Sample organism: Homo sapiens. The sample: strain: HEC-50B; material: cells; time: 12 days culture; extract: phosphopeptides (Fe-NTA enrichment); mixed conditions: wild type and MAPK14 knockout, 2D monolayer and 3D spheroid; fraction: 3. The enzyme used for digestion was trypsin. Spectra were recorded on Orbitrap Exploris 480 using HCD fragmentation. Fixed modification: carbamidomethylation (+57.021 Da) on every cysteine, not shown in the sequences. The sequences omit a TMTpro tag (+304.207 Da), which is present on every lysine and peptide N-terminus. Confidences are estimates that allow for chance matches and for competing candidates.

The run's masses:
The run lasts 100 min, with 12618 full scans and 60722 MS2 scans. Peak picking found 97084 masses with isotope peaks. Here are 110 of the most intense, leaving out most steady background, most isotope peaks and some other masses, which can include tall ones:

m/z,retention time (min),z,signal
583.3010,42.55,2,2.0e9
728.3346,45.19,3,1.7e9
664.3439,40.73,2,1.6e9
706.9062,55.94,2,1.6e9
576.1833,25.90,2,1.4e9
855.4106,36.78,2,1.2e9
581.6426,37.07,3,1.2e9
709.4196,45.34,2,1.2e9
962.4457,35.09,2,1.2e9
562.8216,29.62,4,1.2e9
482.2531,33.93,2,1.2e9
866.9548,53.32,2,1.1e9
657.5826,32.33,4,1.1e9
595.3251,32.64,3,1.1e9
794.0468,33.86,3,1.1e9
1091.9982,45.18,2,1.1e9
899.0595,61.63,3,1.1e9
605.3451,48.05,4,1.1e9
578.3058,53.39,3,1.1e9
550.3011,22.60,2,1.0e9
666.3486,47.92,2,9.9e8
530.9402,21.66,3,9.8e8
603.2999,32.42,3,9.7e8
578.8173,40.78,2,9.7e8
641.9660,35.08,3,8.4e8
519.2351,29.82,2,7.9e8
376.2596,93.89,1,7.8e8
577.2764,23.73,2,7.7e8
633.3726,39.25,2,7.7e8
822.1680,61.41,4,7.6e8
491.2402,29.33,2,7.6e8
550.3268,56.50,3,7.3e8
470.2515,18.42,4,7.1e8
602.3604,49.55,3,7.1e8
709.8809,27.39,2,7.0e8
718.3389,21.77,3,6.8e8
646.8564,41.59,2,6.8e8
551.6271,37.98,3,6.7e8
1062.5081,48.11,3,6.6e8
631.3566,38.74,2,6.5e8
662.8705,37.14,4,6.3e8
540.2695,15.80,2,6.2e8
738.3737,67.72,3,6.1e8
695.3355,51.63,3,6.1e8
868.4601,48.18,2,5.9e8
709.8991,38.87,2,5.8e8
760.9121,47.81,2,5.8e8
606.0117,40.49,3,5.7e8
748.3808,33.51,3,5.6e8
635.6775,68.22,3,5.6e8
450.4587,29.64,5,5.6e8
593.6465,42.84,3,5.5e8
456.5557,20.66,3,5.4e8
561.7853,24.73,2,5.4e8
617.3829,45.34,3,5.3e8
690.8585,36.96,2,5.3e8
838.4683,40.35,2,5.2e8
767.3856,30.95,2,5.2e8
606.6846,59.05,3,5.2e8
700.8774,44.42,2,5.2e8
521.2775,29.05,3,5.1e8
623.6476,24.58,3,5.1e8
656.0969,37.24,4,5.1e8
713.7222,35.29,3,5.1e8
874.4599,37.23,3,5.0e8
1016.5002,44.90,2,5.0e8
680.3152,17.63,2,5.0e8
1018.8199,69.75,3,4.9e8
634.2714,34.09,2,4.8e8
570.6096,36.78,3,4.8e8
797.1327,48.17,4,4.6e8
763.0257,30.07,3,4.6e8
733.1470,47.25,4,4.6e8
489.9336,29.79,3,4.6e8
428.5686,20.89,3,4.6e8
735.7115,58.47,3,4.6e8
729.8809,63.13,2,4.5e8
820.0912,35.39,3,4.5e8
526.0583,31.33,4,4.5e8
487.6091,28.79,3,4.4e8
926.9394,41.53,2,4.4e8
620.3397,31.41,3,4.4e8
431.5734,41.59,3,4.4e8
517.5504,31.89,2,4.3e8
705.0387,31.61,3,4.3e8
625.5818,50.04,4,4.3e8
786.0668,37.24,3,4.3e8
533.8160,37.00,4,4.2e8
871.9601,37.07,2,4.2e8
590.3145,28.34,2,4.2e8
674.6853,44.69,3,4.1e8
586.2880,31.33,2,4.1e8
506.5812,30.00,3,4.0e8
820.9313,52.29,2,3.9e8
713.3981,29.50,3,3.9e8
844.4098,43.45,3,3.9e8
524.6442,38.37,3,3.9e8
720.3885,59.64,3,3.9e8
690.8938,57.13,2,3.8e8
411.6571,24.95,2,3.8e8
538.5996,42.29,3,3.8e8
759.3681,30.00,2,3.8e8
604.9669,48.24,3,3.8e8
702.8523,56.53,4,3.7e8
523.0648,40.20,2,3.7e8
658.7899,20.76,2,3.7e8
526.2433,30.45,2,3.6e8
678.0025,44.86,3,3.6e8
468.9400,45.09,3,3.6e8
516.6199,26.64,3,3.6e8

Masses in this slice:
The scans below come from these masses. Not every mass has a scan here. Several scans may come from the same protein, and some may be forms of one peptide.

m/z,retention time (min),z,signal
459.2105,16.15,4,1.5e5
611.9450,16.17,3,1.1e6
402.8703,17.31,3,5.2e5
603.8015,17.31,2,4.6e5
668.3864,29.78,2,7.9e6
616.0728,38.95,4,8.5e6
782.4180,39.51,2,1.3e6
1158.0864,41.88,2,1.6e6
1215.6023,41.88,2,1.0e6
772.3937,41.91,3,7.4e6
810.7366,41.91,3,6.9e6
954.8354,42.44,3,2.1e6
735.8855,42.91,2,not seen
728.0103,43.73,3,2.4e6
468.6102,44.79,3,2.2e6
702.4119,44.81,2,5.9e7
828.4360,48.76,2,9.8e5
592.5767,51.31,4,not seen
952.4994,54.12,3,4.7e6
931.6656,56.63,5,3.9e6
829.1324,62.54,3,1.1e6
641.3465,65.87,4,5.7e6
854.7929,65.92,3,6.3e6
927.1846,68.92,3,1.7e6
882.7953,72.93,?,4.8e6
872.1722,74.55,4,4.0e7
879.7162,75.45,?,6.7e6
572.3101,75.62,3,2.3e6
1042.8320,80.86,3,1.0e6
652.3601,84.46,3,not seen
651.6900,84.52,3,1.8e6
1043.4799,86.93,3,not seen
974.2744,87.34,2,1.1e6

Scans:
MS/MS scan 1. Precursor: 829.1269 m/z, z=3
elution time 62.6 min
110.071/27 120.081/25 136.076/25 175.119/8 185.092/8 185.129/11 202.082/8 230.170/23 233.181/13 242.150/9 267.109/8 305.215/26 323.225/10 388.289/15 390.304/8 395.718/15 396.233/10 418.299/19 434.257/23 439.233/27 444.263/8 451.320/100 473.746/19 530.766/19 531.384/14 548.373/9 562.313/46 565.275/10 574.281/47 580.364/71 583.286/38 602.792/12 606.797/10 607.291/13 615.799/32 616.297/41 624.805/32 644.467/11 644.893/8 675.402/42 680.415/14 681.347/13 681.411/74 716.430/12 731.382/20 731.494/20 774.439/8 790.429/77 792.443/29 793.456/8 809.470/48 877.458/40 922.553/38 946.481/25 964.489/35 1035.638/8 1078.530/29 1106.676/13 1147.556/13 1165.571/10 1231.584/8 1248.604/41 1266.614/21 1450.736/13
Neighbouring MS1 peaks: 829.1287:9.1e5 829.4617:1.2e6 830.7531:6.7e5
Fragment assignments: 451.320 y1; 580.364 y2; 681.411 y3; 809.470 y4; 922.553 y5; 1035.638 y6; 1106.676 y7; 434.257 b1; 562.313 b2; 675.402 b3; 790.429 b4; 877.458 b5; 964.489 b6; 1078.530 b7; 1165.571 b8; 1266.614 b9; 1450.736 b11; 792.443 y4-NH3; 396.233 y4-H2O++; 946.481 b6-H2O; 1147.556 b8-H2O; 1248.604 b9-H2O; 185.129 int. IA; 202.082 int. SN; 242.150 int. QL; 305.215 cleaved tag
Peptide candidates: {"EQLDSSNSTIAILQTEK": "confident"}

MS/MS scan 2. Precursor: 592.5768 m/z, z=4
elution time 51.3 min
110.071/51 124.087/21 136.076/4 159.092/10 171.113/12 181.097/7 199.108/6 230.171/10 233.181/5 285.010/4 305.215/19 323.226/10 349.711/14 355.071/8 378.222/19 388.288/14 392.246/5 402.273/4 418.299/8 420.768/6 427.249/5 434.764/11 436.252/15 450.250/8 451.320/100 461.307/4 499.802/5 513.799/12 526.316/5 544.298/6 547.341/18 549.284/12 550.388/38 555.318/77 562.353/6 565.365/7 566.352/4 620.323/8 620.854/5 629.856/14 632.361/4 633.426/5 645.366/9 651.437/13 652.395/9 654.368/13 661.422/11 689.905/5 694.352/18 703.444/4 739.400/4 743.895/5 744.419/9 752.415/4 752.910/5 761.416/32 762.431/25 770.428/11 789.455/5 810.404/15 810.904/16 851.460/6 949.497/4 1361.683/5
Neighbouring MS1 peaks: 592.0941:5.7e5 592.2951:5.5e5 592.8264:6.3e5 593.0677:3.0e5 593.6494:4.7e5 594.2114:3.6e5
Fragment assignments: 451.320 y1; 550.388 y2; 651.437 y3; 418.299 b1; 547.341 b2; 703.444 b3; 513.799 b6++; 810.404 b11++; 633.426 y3-H2O; 555.318 b7-H3PO4++; 654.368 b9-H3PO4++; 694.352 b9-H2O++; 761.416 b11-H3PO4++; 171.113 int. PT-CO; 181.097 int. PT-H2O; 199.108 int. PT; 305.215 cleaved tag; 810.904 b11++ isotope
Peptide candidates: {"LERPPET[Phospho]PTVDPTVK": "confident"}

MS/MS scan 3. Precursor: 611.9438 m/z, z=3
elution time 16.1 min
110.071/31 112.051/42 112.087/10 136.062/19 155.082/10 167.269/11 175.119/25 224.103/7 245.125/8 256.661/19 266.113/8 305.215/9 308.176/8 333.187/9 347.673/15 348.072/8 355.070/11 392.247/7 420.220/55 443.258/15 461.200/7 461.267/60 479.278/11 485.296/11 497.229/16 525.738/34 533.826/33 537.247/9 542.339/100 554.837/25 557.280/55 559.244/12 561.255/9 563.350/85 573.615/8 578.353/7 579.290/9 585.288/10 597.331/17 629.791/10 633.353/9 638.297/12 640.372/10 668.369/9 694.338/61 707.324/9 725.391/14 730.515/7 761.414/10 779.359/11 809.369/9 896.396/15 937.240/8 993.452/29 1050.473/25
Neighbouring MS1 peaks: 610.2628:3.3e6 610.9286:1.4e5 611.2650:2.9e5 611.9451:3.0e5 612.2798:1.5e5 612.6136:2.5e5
Fragment assignments: 175.119 y1; 333.187 y3; 420.220 y4; 557.280 y5; 694.338 y6; 347.673 y6++; 809.369 y7; 896.396 y8; 993.452 y9; 497.229 y9++; 1050.473 y10; 525.738 y10++; 561.255 y11++; 638.297 y13++; 392.247 b1; 559.244 b2; 245.125 y2-NH3; 461.267 b2-H3PO4; 579.290 precursor-H3PO4+++; 155.082 int. PG; 110.071 H immonium; 112.087 R-NH3 immonium; 305.215 cleaved tag
Peptide candidates: {"SS[Phospho]PGAGPSDHHSASR": "confident"}

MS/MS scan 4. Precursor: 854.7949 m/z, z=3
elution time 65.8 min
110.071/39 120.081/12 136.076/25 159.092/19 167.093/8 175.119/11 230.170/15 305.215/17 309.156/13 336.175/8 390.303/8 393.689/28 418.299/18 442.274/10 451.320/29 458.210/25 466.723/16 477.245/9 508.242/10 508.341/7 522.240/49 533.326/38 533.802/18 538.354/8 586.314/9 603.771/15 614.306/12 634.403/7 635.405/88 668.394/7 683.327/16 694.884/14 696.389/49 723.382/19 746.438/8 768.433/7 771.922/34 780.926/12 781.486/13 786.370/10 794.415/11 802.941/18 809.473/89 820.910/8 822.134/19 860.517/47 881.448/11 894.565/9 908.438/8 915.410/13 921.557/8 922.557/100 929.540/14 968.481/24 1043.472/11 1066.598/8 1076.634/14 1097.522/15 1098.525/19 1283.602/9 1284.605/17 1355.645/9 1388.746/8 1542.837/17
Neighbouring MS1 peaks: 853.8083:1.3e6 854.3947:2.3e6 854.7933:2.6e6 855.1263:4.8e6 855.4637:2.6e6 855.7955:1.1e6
Fragment assignments: 451.320 y1; 538.354 y2; 635.405 y3; 860.517 y5; 820.910 y13++; 418.299 b1; 533.326 b2; 696.389 b3; 809.473 b4; 922.557 b5; 1076.634 b7; 768.433 b12++; 746.438 y4-NH3; 929.540 y6-H3PO4; 1066.598 y7-H3PO4; 533.802 y7-H3PO4++; 694.884 y11-H3PO4++; 1542.837 y13-H3PO4; 771.922 y13-H3PO4++; 802.941 b13-H3PO4++; 390.303 a1; 668.394 a3; 894.565 a5; 822.134 precursor-H3PO4+++; 309.156 int. PGPG; 477.245 int. PGPGPA; 110.071 H immonium; 136.076 Y immonium; 305.215 cleaved tag
Peptide candidates: {"IDYLLPGPGPAHS[Phospho]PQPSK": "confident"}

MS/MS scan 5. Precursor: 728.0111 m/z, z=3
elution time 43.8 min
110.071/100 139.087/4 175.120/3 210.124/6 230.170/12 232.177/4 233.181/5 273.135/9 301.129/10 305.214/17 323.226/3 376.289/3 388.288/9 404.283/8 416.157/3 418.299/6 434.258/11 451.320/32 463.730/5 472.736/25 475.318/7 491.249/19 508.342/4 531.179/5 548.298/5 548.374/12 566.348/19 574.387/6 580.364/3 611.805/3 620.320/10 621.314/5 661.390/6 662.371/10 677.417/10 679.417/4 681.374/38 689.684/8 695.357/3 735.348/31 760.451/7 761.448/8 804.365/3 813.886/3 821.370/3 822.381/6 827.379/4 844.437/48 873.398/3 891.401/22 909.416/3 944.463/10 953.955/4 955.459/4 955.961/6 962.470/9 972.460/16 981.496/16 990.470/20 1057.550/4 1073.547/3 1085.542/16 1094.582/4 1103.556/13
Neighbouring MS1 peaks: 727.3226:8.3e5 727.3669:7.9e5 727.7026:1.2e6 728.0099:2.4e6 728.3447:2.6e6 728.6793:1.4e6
Fragment assignments: 451.320 y1; 566.348 y2; 681.374 y3; 844.437 y4; 981.496 y5; 491.249 y5++; 1094.582 y6; 434.258 b1; 620.320 b3; 735.348 b4; 822.381 b5; 804.365 b5-H2O; 891.401 b6-H3PO4; 990.470 b7-H3PO4; 1103.556 b8-H3PO4; 695.357 precursor-H3PO4+++; 273.135 int. HY-CO; 301.129 int. HY; 416.157 int. HYD; 531.179 int. HYDD; 110.071 H immonium; 305.214 cleaved tag
Peptide candidates: {"EGEDSS[Phospho]VIHYDDK": "fairly confident", "EGEDS[Phospho]SVIHYDDK": "doubtful"}

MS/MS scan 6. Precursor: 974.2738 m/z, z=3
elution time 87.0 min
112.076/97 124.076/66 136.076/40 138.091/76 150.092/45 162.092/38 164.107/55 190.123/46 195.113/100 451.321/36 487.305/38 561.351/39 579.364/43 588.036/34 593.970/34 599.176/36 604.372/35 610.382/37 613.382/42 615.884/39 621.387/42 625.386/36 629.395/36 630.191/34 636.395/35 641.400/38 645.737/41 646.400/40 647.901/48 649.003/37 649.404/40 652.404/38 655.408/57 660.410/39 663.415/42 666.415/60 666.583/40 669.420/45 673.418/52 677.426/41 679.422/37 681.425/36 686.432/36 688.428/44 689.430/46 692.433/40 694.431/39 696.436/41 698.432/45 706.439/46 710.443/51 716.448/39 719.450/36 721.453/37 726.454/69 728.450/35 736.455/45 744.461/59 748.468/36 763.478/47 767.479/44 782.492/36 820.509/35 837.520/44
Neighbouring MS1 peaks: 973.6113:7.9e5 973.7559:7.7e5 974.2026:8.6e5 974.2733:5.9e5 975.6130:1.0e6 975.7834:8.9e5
Fragment assignments: nothing assigned
Peptide candidates: not identified

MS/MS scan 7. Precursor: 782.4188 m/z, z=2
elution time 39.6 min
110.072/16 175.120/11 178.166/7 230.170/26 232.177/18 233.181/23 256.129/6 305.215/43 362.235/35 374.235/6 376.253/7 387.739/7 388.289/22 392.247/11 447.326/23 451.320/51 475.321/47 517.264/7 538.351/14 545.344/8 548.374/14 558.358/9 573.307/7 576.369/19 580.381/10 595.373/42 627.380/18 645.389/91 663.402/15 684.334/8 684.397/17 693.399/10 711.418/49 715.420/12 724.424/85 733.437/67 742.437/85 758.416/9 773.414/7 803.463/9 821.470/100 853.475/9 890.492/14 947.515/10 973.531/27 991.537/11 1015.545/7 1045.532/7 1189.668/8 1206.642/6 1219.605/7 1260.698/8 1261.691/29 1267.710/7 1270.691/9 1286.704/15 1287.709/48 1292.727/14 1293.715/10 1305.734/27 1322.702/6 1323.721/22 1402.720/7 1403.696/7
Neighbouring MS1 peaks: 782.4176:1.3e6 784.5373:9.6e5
Fragment assignments: 451.320 y1; 538.351 y2; 595.373 y3; 821.470 y5; 362.235 b1; 475.321 b2; 576.369 b3; 803.463 y5-H2O; 890.492 y6-H3PO4; 991.537 y7-H3PO4; 558.358 b3-H2O; 645.389 b4-H3PO4; 742.437 b5-H3PO4; 1015.545 b8-H3PO4; 447.326 a2; 548.374 a3; 773.414 precursor-H2O++; 305.215 cleaved tag
Peptide candidates: {"GITS[Phospho]PEGSK": "confident"}

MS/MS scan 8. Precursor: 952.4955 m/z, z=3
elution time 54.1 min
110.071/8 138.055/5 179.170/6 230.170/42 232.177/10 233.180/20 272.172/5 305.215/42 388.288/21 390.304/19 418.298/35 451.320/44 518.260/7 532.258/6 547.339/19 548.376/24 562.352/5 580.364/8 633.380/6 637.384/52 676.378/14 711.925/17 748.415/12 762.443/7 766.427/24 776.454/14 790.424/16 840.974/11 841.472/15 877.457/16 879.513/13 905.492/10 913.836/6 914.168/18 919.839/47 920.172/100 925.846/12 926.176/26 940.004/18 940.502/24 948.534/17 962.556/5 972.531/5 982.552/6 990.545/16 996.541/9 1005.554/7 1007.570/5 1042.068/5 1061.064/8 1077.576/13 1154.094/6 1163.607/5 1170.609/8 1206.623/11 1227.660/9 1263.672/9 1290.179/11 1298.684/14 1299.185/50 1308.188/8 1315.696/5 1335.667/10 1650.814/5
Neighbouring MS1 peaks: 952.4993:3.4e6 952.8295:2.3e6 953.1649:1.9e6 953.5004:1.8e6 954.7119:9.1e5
Fragment assignments: 451.320 y1; 580.364 y2; 637.384 y3; 766.427 y4; 879.513 y5; 418.298 b1; 547.339 b2; 676.378 b3; 790.424 b4; 877.457 b5; 990.545 b6; 711.925 b7++; 776.454 b8++; 840.974 b9++; 905.492 b10++; 562.352 y2-H2O; 748.415 y4-H2O; 948.534 y6-H3PO4; 1077.576 y7-H3PO4; 1206.623 y8-H3PO4; 1335.667 y9-H3PO4; 1170.609 y15-H3PO4++; 972.531 b6-H2O; 940.004 b11-H3PO4++; 996.541 b12-H3PO4++; 1061.064 b13-H3PO4++; 1154.094 b15-H3PO4++; 390.304 a1; 919.839 precursor-H3PO4+++; 305.215 cleaved tag; 841.472 b9++ isotope; 920.172 precursor-H3PO4+++ isotope; 940.502 b11-H3PO4++ isotope
Peptide candidates: {"IEENSLKEEES[Phospho]IEGEK": "confident"}

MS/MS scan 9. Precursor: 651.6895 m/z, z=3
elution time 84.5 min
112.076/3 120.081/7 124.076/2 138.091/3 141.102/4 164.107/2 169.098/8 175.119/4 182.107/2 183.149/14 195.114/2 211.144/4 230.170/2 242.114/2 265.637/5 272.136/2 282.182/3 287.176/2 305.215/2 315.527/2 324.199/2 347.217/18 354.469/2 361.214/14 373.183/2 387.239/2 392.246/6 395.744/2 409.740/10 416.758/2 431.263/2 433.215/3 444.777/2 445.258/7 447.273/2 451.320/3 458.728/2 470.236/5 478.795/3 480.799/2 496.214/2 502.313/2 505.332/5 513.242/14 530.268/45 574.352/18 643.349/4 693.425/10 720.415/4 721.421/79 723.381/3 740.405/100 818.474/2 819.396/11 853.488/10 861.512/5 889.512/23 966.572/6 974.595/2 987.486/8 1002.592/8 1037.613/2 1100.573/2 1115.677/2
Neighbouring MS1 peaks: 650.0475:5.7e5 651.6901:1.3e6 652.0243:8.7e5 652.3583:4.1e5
Fragment assignments: 175.119 y1; 433.215 y4; 530.268 y5; 265.637 y5++; 643.349 y6; 740.405 y7; 853.488 y8; 966.572 y9; 1037.613 y10; 392.246 b1; 505.332 b2; 819.396 b4; 987.486 b6; 1100.573 b7; 272.136 y2-NH3; 513.242 y5-NH3; 723.381 y7-NH3; 574.352 b3-H3PO4; 721.421 b4-H3PO4; 818.474 b5-H3PO4; 889.512 b6-H3PO4; 1002.592 b7-H3PO4; 1115.677 b8-H3PO4; 141.102 int. PA-CO; 169.098 int. PA; 183.149 int. LP-CO; 211.144 int. LP; 242.114 int. PGS; 282.182 int. PAL; 120.081 F immonium; 305.215 cleaved tag
Peptide candidates: {"SIS[Phospho]FPALLPIPGSNR": "confident"}

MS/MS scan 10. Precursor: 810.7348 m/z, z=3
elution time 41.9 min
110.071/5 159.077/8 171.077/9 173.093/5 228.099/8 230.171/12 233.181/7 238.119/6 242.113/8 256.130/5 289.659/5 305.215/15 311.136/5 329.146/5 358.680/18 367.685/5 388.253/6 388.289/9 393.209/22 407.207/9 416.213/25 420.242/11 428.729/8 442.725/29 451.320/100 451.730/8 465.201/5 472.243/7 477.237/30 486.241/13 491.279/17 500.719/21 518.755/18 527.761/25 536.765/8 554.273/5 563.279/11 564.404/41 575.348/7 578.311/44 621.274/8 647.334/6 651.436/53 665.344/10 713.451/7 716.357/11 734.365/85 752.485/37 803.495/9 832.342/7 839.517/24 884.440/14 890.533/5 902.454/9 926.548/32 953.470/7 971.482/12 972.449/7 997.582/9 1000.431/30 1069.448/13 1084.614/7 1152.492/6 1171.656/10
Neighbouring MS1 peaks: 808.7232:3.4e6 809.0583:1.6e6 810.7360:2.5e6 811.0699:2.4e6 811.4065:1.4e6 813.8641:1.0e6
Fragment assignments: 451.320 y1; 564.404 y2; 651.436 y3; 752.485 y4; 839.517 y5; 926.548 y6; 997.582 y7; 1084.614 y8; 1171.656 y9; 420.242 b1; 491.279 b2; 578.311 b3; 665.344 b4; 832.342 b5; 1000.431 b7; 647.334 b4-H2O; 734.365 b5-H3PO4; 902.454 b7-H3PO4; 1069.448 b8-H2O; 159.077 int. AS; 173.093 int. TA; 238.119 int. PAS-H2O; 256.130 int. PAS; 305.215 cleaved tag
Peptide candidates: {"DASSS[Phospho]PASTASSASSTSLK": "fairly confident"}

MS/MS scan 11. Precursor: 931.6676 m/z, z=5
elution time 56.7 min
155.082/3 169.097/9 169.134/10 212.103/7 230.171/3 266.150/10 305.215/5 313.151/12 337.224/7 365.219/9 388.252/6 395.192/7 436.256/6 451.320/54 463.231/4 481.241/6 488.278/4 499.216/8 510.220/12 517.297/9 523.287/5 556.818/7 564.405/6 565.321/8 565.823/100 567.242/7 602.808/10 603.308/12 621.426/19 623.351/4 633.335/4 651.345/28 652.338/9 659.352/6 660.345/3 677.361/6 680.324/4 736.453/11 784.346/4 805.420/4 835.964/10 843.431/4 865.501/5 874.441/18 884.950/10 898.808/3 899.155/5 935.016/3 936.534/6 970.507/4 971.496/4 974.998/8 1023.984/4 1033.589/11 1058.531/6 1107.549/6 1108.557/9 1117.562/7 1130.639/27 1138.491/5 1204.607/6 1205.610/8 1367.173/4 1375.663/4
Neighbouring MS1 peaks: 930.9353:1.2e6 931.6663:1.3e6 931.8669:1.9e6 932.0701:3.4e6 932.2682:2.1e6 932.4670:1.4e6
Fragment assignments: 451.320 y1; 564.405 y2; 621.426 y3; 736.453 y4; 865.501 y5; 936.534 y6; 1033.589 y7; 517.297 y7++; 1130.639 y8; 565.823 y8++; 436.256 b1; 523.287 b2; 651.345 b3; 805.420 b5; 843.431 b10++; 556.818 y8-H2O++; 633.335 b3-H2O; 874.441 b6-H3PO4; 971.496 b7-H3PO4; 1058.531 b8-H3PO4; 1138.491 b8-H2O; 884.950 b11-H3PO4++; 1023.984 b13-H2O++; 1375.663 b21-H3PO4++; 623.351 a3; 155.082 int. PG; 169.097 int. PA; 212.103 int. PN; 266.150 int. PAP; 313.151 int. SQP; 365.219 int. PAPV; 395.192 int. PPAE; 481.241 int. PNTPA; 499.216 int. PGDTQ; 510.220 int. PPAED; 567.242 int. PPAEDG; 305.215 cleaved tag
Peptide candidates: {"MSQPGS[Phospho]PSPKT[Phospho]PTPSTPGDTQPNTPAPVPPAEDGIK": "tentative", "MSQPGS[Phospho]PS[Phospho]PKTPTPSTPGDTQPNTPAPVPPAEDGIK": "doubtful", "MSQPGS[Phospho]PSPKTPTPST[Phospho]PGDTQPNTPAPVPPAEDGIK": "doubtful", "MSQPGS[Phospho]PSPKTPT[Phospho]PSTPGDTQPNTPAPVPPAEDGIK": "doubtful"}

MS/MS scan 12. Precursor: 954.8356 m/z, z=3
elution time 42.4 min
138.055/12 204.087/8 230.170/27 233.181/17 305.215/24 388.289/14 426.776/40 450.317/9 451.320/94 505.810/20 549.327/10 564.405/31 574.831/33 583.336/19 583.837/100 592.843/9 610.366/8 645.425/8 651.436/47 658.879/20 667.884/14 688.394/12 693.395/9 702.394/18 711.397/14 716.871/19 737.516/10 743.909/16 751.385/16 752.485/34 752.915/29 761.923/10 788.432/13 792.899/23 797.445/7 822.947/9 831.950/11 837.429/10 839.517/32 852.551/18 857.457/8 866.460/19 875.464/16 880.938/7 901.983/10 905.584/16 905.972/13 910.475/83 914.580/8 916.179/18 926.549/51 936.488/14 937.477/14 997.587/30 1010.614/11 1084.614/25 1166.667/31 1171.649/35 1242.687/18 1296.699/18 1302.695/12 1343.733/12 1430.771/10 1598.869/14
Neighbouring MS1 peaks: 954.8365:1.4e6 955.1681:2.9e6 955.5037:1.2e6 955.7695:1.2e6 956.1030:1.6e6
Compared with scan 10, this peptide measures about 432.30 Da heavier. Shared peaks include scan 10's y2, y3, y4, y5, y6, y7, y8 and y9. Moved by the same mass: scan 10's b1 to 852.551 (b2 here), b3 to 1010.614 (b4 here).
Fragment assignments: 451.320 y1; 564.405 y2; 651.436 y3; 752.485 y4; 839.517 y5; 926.549 y6; 997.587 y7; 1084.614 y8; 1171.649 y9; 1242.687 y10; 1343.733 y11; 1430.771 y12; 1598.869 y14; 737.516 b1; 852.551 b2; 426.776 b2++; 1010.614 b4; 505.810 b4++; 549.327 b5++; 716.871 b8++; 1166.667 b6-H3PO4; 583.837 b6-H3PO4++; 667.884 b8-H3PO4++; 711.397 b9-H3PO4++; 751.385 b9-H2O++; 761.923 b10-H3PO4++; 797.445 b11-H3PO4++; 837.429 b11-H2O++; 880.938 b12-H2O++; 305.215 cleaved tag
Peptide candidates: {"KDASSS[Phospho]PASTASSASSTSLK": "confident"}

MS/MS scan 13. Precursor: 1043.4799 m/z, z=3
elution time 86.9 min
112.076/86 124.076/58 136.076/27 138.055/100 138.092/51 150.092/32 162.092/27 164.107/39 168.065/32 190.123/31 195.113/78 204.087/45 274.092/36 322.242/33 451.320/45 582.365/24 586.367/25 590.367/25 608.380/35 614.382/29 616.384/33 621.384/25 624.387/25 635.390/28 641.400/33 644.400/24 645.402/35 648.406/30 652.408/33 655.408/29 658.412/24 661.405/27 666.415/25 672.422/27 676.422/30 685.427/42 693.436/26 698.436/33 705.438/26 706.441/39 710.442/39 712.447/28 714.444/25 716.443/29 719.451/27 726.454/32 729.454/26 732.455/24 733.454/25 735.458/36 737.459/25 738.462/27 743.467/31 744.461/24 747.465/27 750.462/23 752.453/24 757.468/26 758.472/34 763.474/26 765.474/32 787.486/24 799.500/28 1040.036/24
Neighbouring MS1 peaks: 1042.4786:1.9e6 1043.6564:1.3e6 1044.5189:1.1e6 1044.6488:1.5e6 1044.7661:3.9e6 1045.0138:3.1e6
Fragment assignments: nothing assigned
Peptide candidates: unassigned

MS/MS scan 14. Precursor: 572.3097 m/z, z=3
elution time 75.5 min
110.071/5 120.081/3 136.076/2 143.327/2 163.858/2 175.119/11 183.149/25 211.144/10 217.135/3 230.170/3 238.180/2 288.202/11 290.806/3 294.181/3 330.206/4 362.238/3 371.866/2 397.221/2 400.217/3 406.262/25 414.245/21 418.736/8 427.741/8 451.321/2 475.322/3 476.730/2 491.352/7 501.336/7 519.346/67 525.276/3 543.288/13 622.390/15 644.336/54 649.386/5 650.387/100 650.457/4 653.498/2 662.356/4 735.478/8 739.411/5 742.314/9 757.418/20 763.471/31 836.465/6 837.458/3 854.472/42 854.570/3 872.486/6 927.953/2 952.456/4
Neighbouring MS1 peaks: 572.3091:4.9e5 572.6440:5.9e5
Fragment assignments: 175.119 y1; 288.202 y2; 742.314 y6; 952.456 y8; 476.730 y8++; 406.262 b1; 519.346 b2; 650.387 b3; 763.471 b4; 414.245 y4-H3PO4; 543.288 y5-H3PO4; 644.336 y6-H3PO4; 757.418 y7-H3PO4; 854.472 y8-H3PO4; 427.741 y8-H3PO4++; 501.336 b2-H2O; 491.352 a2; 622.390 a3; 735.478 a4; 183.149 int. LP-CO; 211.144 int. LP
Peptide candidates: {"TLMLPLTEGS[Phospho]LR": "confident"}

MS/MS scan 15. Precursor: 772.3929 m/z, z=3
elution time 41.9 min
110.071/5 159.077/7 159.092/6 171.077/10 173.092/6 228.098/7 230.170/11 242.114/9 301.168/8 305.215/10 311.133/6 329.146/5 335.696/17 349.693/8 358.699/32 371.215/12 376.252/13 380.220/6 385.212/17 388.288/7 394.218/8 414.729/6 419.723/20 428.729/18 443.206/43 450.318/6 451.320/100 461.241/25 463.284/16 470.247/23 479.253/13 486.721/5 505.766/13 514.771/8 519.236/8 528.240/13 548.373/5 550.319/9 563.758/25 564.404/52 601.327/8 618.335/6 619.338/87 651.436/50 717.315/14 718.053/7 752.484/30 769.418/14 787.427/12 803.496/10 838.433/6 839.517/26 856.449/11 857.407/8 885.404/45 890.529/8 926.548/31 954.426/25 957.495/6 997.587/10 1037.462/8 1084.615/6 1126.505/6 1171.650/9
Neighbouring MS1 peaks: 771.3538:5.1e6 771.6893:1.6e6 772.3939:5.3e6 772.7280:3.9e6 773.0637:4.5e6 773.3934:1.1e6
Compared with scan 10, the neutral mass is about 115.03 Da lighter. The two peak together, so the shorter may have broken off the longer in the ion source. Shared peaks include scan 10's y2, y3, y4, y5, y6, y7, y8 and y9. Moved by the same mass: scan 10's b2 to 376.252 (b1 here), b3 to 463.284 (b2 here), b4 to 550.319 (b3 here), b5 to 717.315 (b4 here), b7 to 885.404 (b6 here).
Fragment assignments: 451.320 y1; 564.404 y2; 651.436 y3; 752.484 y4; 839.517 y5; 926.548 y6; 997.587 y7; 1084.615 y8; 1171.650 y9; 376.252 b1; 463.284 b2; 550.319 b3; 717.315 b4; 885.404 b6; 619.338 b4-H3PO4; 787.427 b6-H3PO4; 954.426 b7-H2O; 1126.505 b9-H2O; 857.407 a6; 159.077 int. AS; 173.092 int. TA; 305.215 cleaved tag
Peptide candidates: {"ASSS[Phospho]PASTASSASSTSLK": "fairly confident"}

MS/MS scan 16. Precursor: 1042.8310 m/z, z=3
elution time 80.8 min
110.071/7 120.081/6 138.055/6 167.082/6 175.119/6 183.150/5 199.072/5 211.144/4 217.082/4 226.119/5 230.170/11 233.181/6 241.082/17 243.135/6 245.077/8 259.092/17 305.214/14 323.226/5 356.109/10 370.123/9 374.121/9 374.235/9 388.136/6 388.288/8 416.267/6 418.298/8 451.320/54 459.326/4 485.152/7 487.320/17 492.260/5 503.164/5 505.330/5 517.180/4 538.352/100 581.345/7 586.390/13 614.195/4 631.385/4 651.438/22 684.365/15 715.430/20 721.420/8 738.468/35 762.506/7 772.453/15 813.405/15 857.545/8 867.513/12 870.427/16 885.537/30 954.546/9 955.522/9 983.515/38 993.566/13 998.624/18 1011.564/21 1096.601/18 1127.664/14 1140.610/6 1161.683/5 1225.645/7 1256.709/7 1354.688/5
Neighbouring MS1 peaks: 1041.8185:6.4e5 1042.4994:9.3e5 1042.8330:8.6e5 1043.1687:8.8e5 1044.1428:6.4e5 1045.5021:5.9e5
Fragment assignments: 451.320 y1; 538.352 y2; 651.438 y3; 738.468 y4; 867.513 y5; 954.546 y6; 1011.564 y7; 1140.610 y8; 684.365 b3; 813.405 b4; 870.427 b5; 983.515 b6; 1096.601 b7; 1225.645 b8; 1354.688 b9; 993.566 y7-H2O; 487.320 b2-H3PO4; 586.390 b3-H3PO4; 715.430 b4-H3PO4; 772.453 b5-H3PO4; 885.537 b6-H3PO4; 998.624 b7-H3PO4; 1127.664 b8-H3PO4; 1256.709 b9-H3PO4; 955.522 a6; 199.072 int. SE-H2O; 217.082 int. SE; 241.082 int. EE-H2O; 243.135 int. IE; 245.077 int. ED; 259.092 int. EE; 356.109 int. EED-H2O; 370.123 int. EEE-H2O; 374.121 int. EED; 388.136 int. EEE; 503.164 int. EEED; 517.180 int. EEEE; 305.214 cleaved tag
Peptide candidates: {"S[Phospho]IVEGIIEEEEEDEEGSESISK at M+1": "confident"}

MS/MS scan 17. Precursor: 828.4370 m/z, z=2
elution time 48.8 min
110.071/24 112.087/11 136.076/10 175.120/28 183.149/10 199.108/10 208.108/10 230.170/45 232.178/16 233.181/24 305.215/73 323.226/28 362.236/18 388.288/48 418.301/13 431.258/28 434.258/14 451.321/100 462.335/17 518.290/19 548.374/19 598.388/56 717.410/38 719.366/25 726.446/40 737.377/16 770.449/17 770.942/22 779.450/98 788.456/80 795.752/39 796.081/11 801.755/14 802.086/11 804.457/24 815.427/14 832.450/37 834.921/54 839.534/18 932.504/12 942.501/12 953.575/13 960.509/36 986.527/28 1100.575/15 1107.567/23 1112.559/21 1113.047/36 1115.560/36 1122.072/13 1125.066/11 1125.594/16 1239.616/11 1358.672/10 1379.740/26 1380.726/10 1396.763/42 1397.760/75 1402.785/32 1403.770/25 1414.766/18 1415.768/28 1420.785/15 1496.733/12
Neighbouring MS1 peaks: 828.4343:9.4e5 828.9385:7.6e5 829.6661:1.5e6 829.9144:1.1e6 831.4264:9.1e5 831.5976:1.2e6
Fragment assignments: 451.321 y1; 598.388 y2; 726.446 y3; 839.534 y4; 953.575 y5; 362.236 b1; 431.258 b2-H3PO4; 518.290 b3-H3PO4; 719.366 b5-H3PO4; 832.450 b6-H3PO4; 960.509 b7-H3PO4; 1107.567 b8-H3PO4; 779.450 precursor-H3PO4++; 305.215 cleaved tag
Peptide candidates: {"GS[Phospho]SSNLQFK": "leaning", "GSS[Phospho]SNLQFK": "doubtful", "GSSS[Phospho]NLQFK": "doubtful"}

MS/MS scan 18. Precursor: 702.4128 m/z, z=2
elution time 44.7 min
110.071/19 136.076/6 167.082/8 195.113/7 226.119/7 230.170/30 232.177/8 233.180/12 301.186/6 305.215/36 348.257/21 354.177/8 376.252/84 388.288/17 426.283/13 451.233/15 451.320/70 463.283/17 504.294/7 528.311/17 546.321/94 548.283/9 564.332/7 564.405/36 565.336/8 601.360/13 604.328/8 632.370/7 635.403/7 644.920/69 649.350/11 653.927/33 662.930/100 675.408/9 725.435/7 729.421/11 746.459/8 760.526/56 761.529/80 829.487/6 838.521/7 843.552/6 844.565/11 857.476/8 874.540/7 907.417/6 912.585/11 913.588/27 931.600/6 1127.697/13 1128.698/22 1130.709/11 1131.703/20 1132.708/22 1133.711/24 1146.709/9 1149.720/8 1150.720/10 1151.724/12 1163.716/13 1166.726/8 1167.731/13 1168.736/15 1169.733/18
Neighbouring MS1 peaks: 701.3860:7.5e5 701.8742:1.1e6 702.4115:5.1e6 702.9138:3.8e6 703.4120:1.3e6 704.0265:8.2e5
Fragment assignments: 451.320 y1; 564.405 y2; 760.526 y4; 376.252 b1; 463.283 b2; 546.321 b3-H3PO4; 348.257 a1; 305.215 cleaved tag
Peptide candidates: {"AST[Phospho]PVLK": "confident"}

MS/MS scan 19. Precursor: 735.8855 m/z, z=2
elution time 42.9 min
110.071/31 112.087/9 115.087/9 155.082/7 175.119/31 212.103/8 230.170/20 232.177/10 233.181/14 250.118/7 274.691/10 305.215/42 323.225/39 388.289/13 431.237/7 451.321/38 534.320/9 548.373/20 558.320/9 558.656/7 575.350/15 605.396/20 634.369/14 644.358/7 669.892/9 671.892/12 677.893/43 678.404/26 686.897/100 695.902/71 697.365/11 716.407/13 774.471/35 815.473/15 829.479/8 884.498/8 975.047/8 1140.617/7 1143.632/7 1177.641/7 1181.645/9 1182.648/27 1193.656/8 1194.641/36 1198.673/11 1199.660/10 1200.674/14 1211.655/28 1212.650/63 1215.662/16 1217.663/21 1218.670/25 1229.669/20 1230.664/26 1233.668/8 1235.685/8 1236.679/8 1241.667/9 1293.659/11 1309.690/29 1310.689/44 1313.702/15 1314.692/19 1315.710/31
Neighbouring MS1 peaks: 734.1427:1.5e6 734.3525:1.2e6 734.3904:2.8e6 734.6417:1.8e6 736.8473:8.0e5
Fragment assignments: 175.119 y1; 431.237 y4; 716.407 y7; 815.473 y8; 884.498 y9-H3PO4; 558.320 b3-H3PO4; 829.479 b6-H3PO4; 1198.673 b10-H3PO4; 686.897 precursor-H3PO4++; 112.087 R-NH3 immonium; 305.215 cleaved tag
Peptide candidates: {"PSS[Phospho]VTALGQAR": "fairly confident", "PS[Phospho]SVTALGQAR": "doubtful"}

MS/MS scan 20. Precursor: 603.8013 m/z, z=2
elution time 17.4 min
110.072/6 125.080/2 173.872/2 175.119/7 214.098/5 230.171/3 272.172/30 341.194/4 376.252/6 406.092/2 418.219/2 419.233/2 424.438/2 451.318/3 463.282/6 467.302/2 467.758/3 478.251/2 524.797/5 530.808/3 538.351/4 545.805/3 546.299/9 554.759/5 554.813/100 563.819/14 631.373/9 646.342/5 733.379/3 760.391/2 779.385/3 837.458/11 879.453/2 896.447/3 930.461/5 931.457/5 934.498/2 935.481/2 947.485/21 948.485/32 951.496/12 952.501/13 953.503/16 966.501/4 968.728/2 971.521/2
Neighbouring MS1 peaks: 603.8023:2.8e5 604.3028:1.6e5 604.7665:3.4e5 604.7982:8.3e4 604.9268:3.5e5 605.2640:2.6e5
Fragment assignments: 175.119 y1; 272.172 y2; 376.252 b1; 463.282 b2; 631.373 b4; 341.194 y3-H3PO4; 478.251 y4-H3PO4; 646.342 y6-H3PO4; 733.379 y7-H3PO4; 837.458 b6-H3PO4; 419.233 b6-H3PO4++; 934.498 b7-H3PO4; 467.758 b7-H3PO4++; 554.813 precursor-H3PO4++; 110.072 H immonium
Peptide candidates: {"ASPAHS[Phospho]PR": "confident"}

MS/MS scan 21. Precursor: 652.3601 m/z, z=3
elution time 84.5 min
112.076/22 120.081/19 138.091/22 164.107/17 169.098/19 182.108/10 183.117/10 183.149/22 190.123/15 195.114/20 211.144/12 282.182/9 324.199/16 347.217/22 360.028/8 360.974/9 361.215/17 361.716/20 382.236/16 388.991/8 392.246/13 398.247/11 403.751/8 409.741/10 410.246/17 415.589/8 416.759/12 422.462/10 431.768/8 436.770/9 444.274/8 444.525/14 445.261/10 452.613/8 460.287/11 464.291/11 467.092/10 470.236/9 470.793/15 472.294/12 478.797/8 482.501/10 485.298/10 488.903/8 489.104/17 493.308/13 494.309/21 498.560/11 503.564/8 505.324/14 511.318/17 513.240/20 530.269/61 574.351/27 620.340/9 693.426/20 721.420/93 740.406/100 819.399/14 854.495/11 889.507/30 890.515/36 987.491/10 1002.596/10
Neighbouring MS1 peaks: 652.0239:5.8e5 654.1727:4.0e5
Fragment assignments: 530.269 y5; 740.406 y7; 392.246 b1; 819.399 b4; 987.491 b6; 513.240 y5-NH3; 574.351 b3-H3PO4; 721.420 b4-H3PO4; 889.507 b6-H3PO4; 1002.596 b7-H3PO4; 282.182 int. PAL; 120.081 F immonium; 890.515 b6-H3PO4 isotope
Peptide candidates: {"SIS[Phospho]FPALLPIPGSNR at M+2": "confident"}

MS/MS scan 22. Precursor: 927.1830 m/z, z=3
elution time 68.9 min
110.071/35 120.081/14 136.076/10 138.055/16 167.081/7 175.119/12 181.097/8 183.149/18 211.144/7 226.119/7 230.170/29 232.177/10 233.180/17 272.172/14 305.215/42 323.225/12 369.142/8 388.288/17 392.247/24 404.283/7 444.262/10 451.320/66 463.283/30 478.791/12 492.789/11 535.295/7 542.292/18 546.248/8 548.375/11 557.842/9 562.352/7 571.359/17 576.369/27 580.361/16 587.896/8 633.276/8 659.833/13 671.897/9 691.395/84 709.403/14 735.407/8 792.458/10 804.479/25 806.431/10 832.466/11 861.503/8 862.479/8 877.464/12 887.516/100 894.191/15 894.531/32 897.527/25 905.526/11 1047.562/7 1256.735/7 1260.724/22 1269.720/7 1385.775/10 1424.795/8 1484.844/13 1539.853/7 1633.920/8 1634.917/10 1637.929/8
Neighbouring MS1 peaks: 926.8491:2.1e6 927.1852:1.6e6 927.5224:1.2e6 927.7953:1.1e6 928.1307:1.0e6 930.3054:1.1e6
Fragment assignments: 451.320 y1; 580.361 y2; 709.403 y3; 571.359 y4++; 1256.735 y5; 1385.775 y6; 1484.844 y7; 792.458 y8++; 897.527 y10++; 392.247 b1; 463.283 b2; 576.369 b3; 691.395 b4; 804.479 b5; 562.352 y2-H2O; 887.516 b6-H3PO4; 1539.853 b12-H3PO4; 548.375 a3; 894.191 precursor-H3PO4+++; 183.149 int. PI-CO; 211.144 int. PI; 305.215 cleaved tag; 894.531 precursor-H3PO4+++ isotope
Peptide candidates: {"SAIDLT[Phospho]PIVVEDKEEK at M+1": "confident"}

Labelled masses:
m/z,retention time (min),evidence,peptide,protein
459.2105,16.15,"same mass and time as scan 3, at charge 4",SS[Phospho]PGAGPSDHHSASR,KDM2A
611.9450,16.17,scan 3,SS[Phospho]PGAGPSDHHSASR,KDM2A
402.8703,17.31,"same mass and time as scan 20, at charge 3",ASPAHS[Phospho]PR,TLE1
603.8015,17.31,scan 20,ASPAHS[Phospho]PR,TLE1
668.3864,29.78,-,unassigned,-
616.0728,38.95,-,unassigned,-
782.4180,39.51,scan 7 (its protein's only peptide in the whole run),GITS[Phospho]PEGSK,PPME1 (rests on one peptide)
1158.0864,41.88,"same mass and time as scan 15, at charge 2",ASSS[Phospho]PASTASSASSTSLK,TLE1
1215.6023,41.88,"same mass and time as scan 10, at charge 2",DASSS[Phospho]PASTASSASSTSLK,TLE1
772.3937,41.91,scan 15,ASSS[Phospho]PASTASSASSTSLK,TLE1
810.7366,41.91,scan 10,DASSS[Phospho]PASTASSASSTSLK,TLE1
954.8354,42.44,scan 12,KDASSS[Phospho]PASTASSASSTSLK,TLE1
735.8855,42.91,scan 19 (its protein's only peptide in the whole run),PSS[Phospho]VTALGQAR (site uncertain),SLC26A11 (rests on one peptide)
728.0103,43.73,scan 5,EGEDSS[Phospho]VIHYDDK (site uncertain),CHD4
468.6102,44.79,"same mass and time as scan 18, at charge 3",AST[Phospho]PVLK,TLE1
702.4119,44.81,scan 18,AST[Phospho]PVLK,TLE1
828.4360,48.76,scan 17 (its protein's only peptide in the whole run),GS[Phospho]SSNLQFK (site uncertain),DLG5 (rests on one peptide)
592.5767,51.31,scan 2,LERPPET[Phospho]PTVDPTVK,CHD4
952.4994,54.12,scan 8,IEENSLKEEES[Phospho]IEGEK,CHD4
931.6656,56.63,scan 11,MSQPGS[Phospho]PSPKT[Phospho]PTPSTPGDTQPNTPAPVPPAEDGIK (site uncertain),CHD4
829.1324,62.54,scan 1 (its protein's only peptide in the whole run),EQLDSSNSTIAILQTEK,USO1 (rests on one peptide)
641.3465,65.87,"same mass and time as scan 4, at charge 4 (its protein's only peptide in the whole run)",IDYLLPGPGPAHS[Phospho]PQPSK,DLG5 (rests on one peptide)
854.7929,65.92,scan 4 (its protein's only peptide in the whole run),IDYLLPGPGPAHS[Phospho]PQPSK,DLG5 (rests on one peptide)
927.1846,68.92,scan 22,SAIDLT[Phospho]PIVVEDKEEK at M+1,CHD4
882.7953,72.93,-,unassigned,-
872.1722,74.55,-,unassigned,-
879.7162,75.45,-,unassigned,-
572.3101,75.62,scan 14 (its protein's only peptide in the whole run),TLMLPLTEGS[Phospho]LR,MIGA2 (rests on one peptide)
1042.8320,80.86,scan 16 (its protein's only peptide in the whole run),S[Phospho]IVEGIIEEEEEDEEGSESISK at M+1,PPME1 (rests on one peptide)
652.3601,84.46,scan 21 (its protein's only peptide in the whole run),SIS[Phospho]FPALLPIPGSNR at M+2,TRAK2 (rests on one peptide)
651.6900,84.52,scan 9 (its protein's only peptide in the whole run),SIS[Phospho]FPALLPIPGSNR,TRAK2 (rests on one peptide)
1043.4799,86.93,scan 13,unassigned,-
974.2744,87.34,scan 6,unassigned,-

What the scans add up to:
- Scans 2, 5, 8, 11 and 22: 5 peptides of Chromodomain-helicase-DNA-binding protein 4 (CHD4, Q14839). These scans cover residues 697-711, 1240-1252, 1530-1581 and 1648-1663 of its 1912 residues.
- Scans 4 and 17: 2 peptides of Disks large homolog 5 (DLG5, Q8TDM6). These scans cover residues 988-1005 and 1262-1270 of its 1919 residues.
- Scans 7 and 16: 2 peptides of Protein phosphatase methylesterase 1 (PPME1, Q9Y570). These scans cover residues 240-270 of its 386 residues.
- Scans 10, 12, 15, 18 and 20: 5 peptides of Transducin-like enhancer protein 1 (TLE1, Q04724). These scans cover residues 262-269, 281-300 and 310-316 of its 770 residues.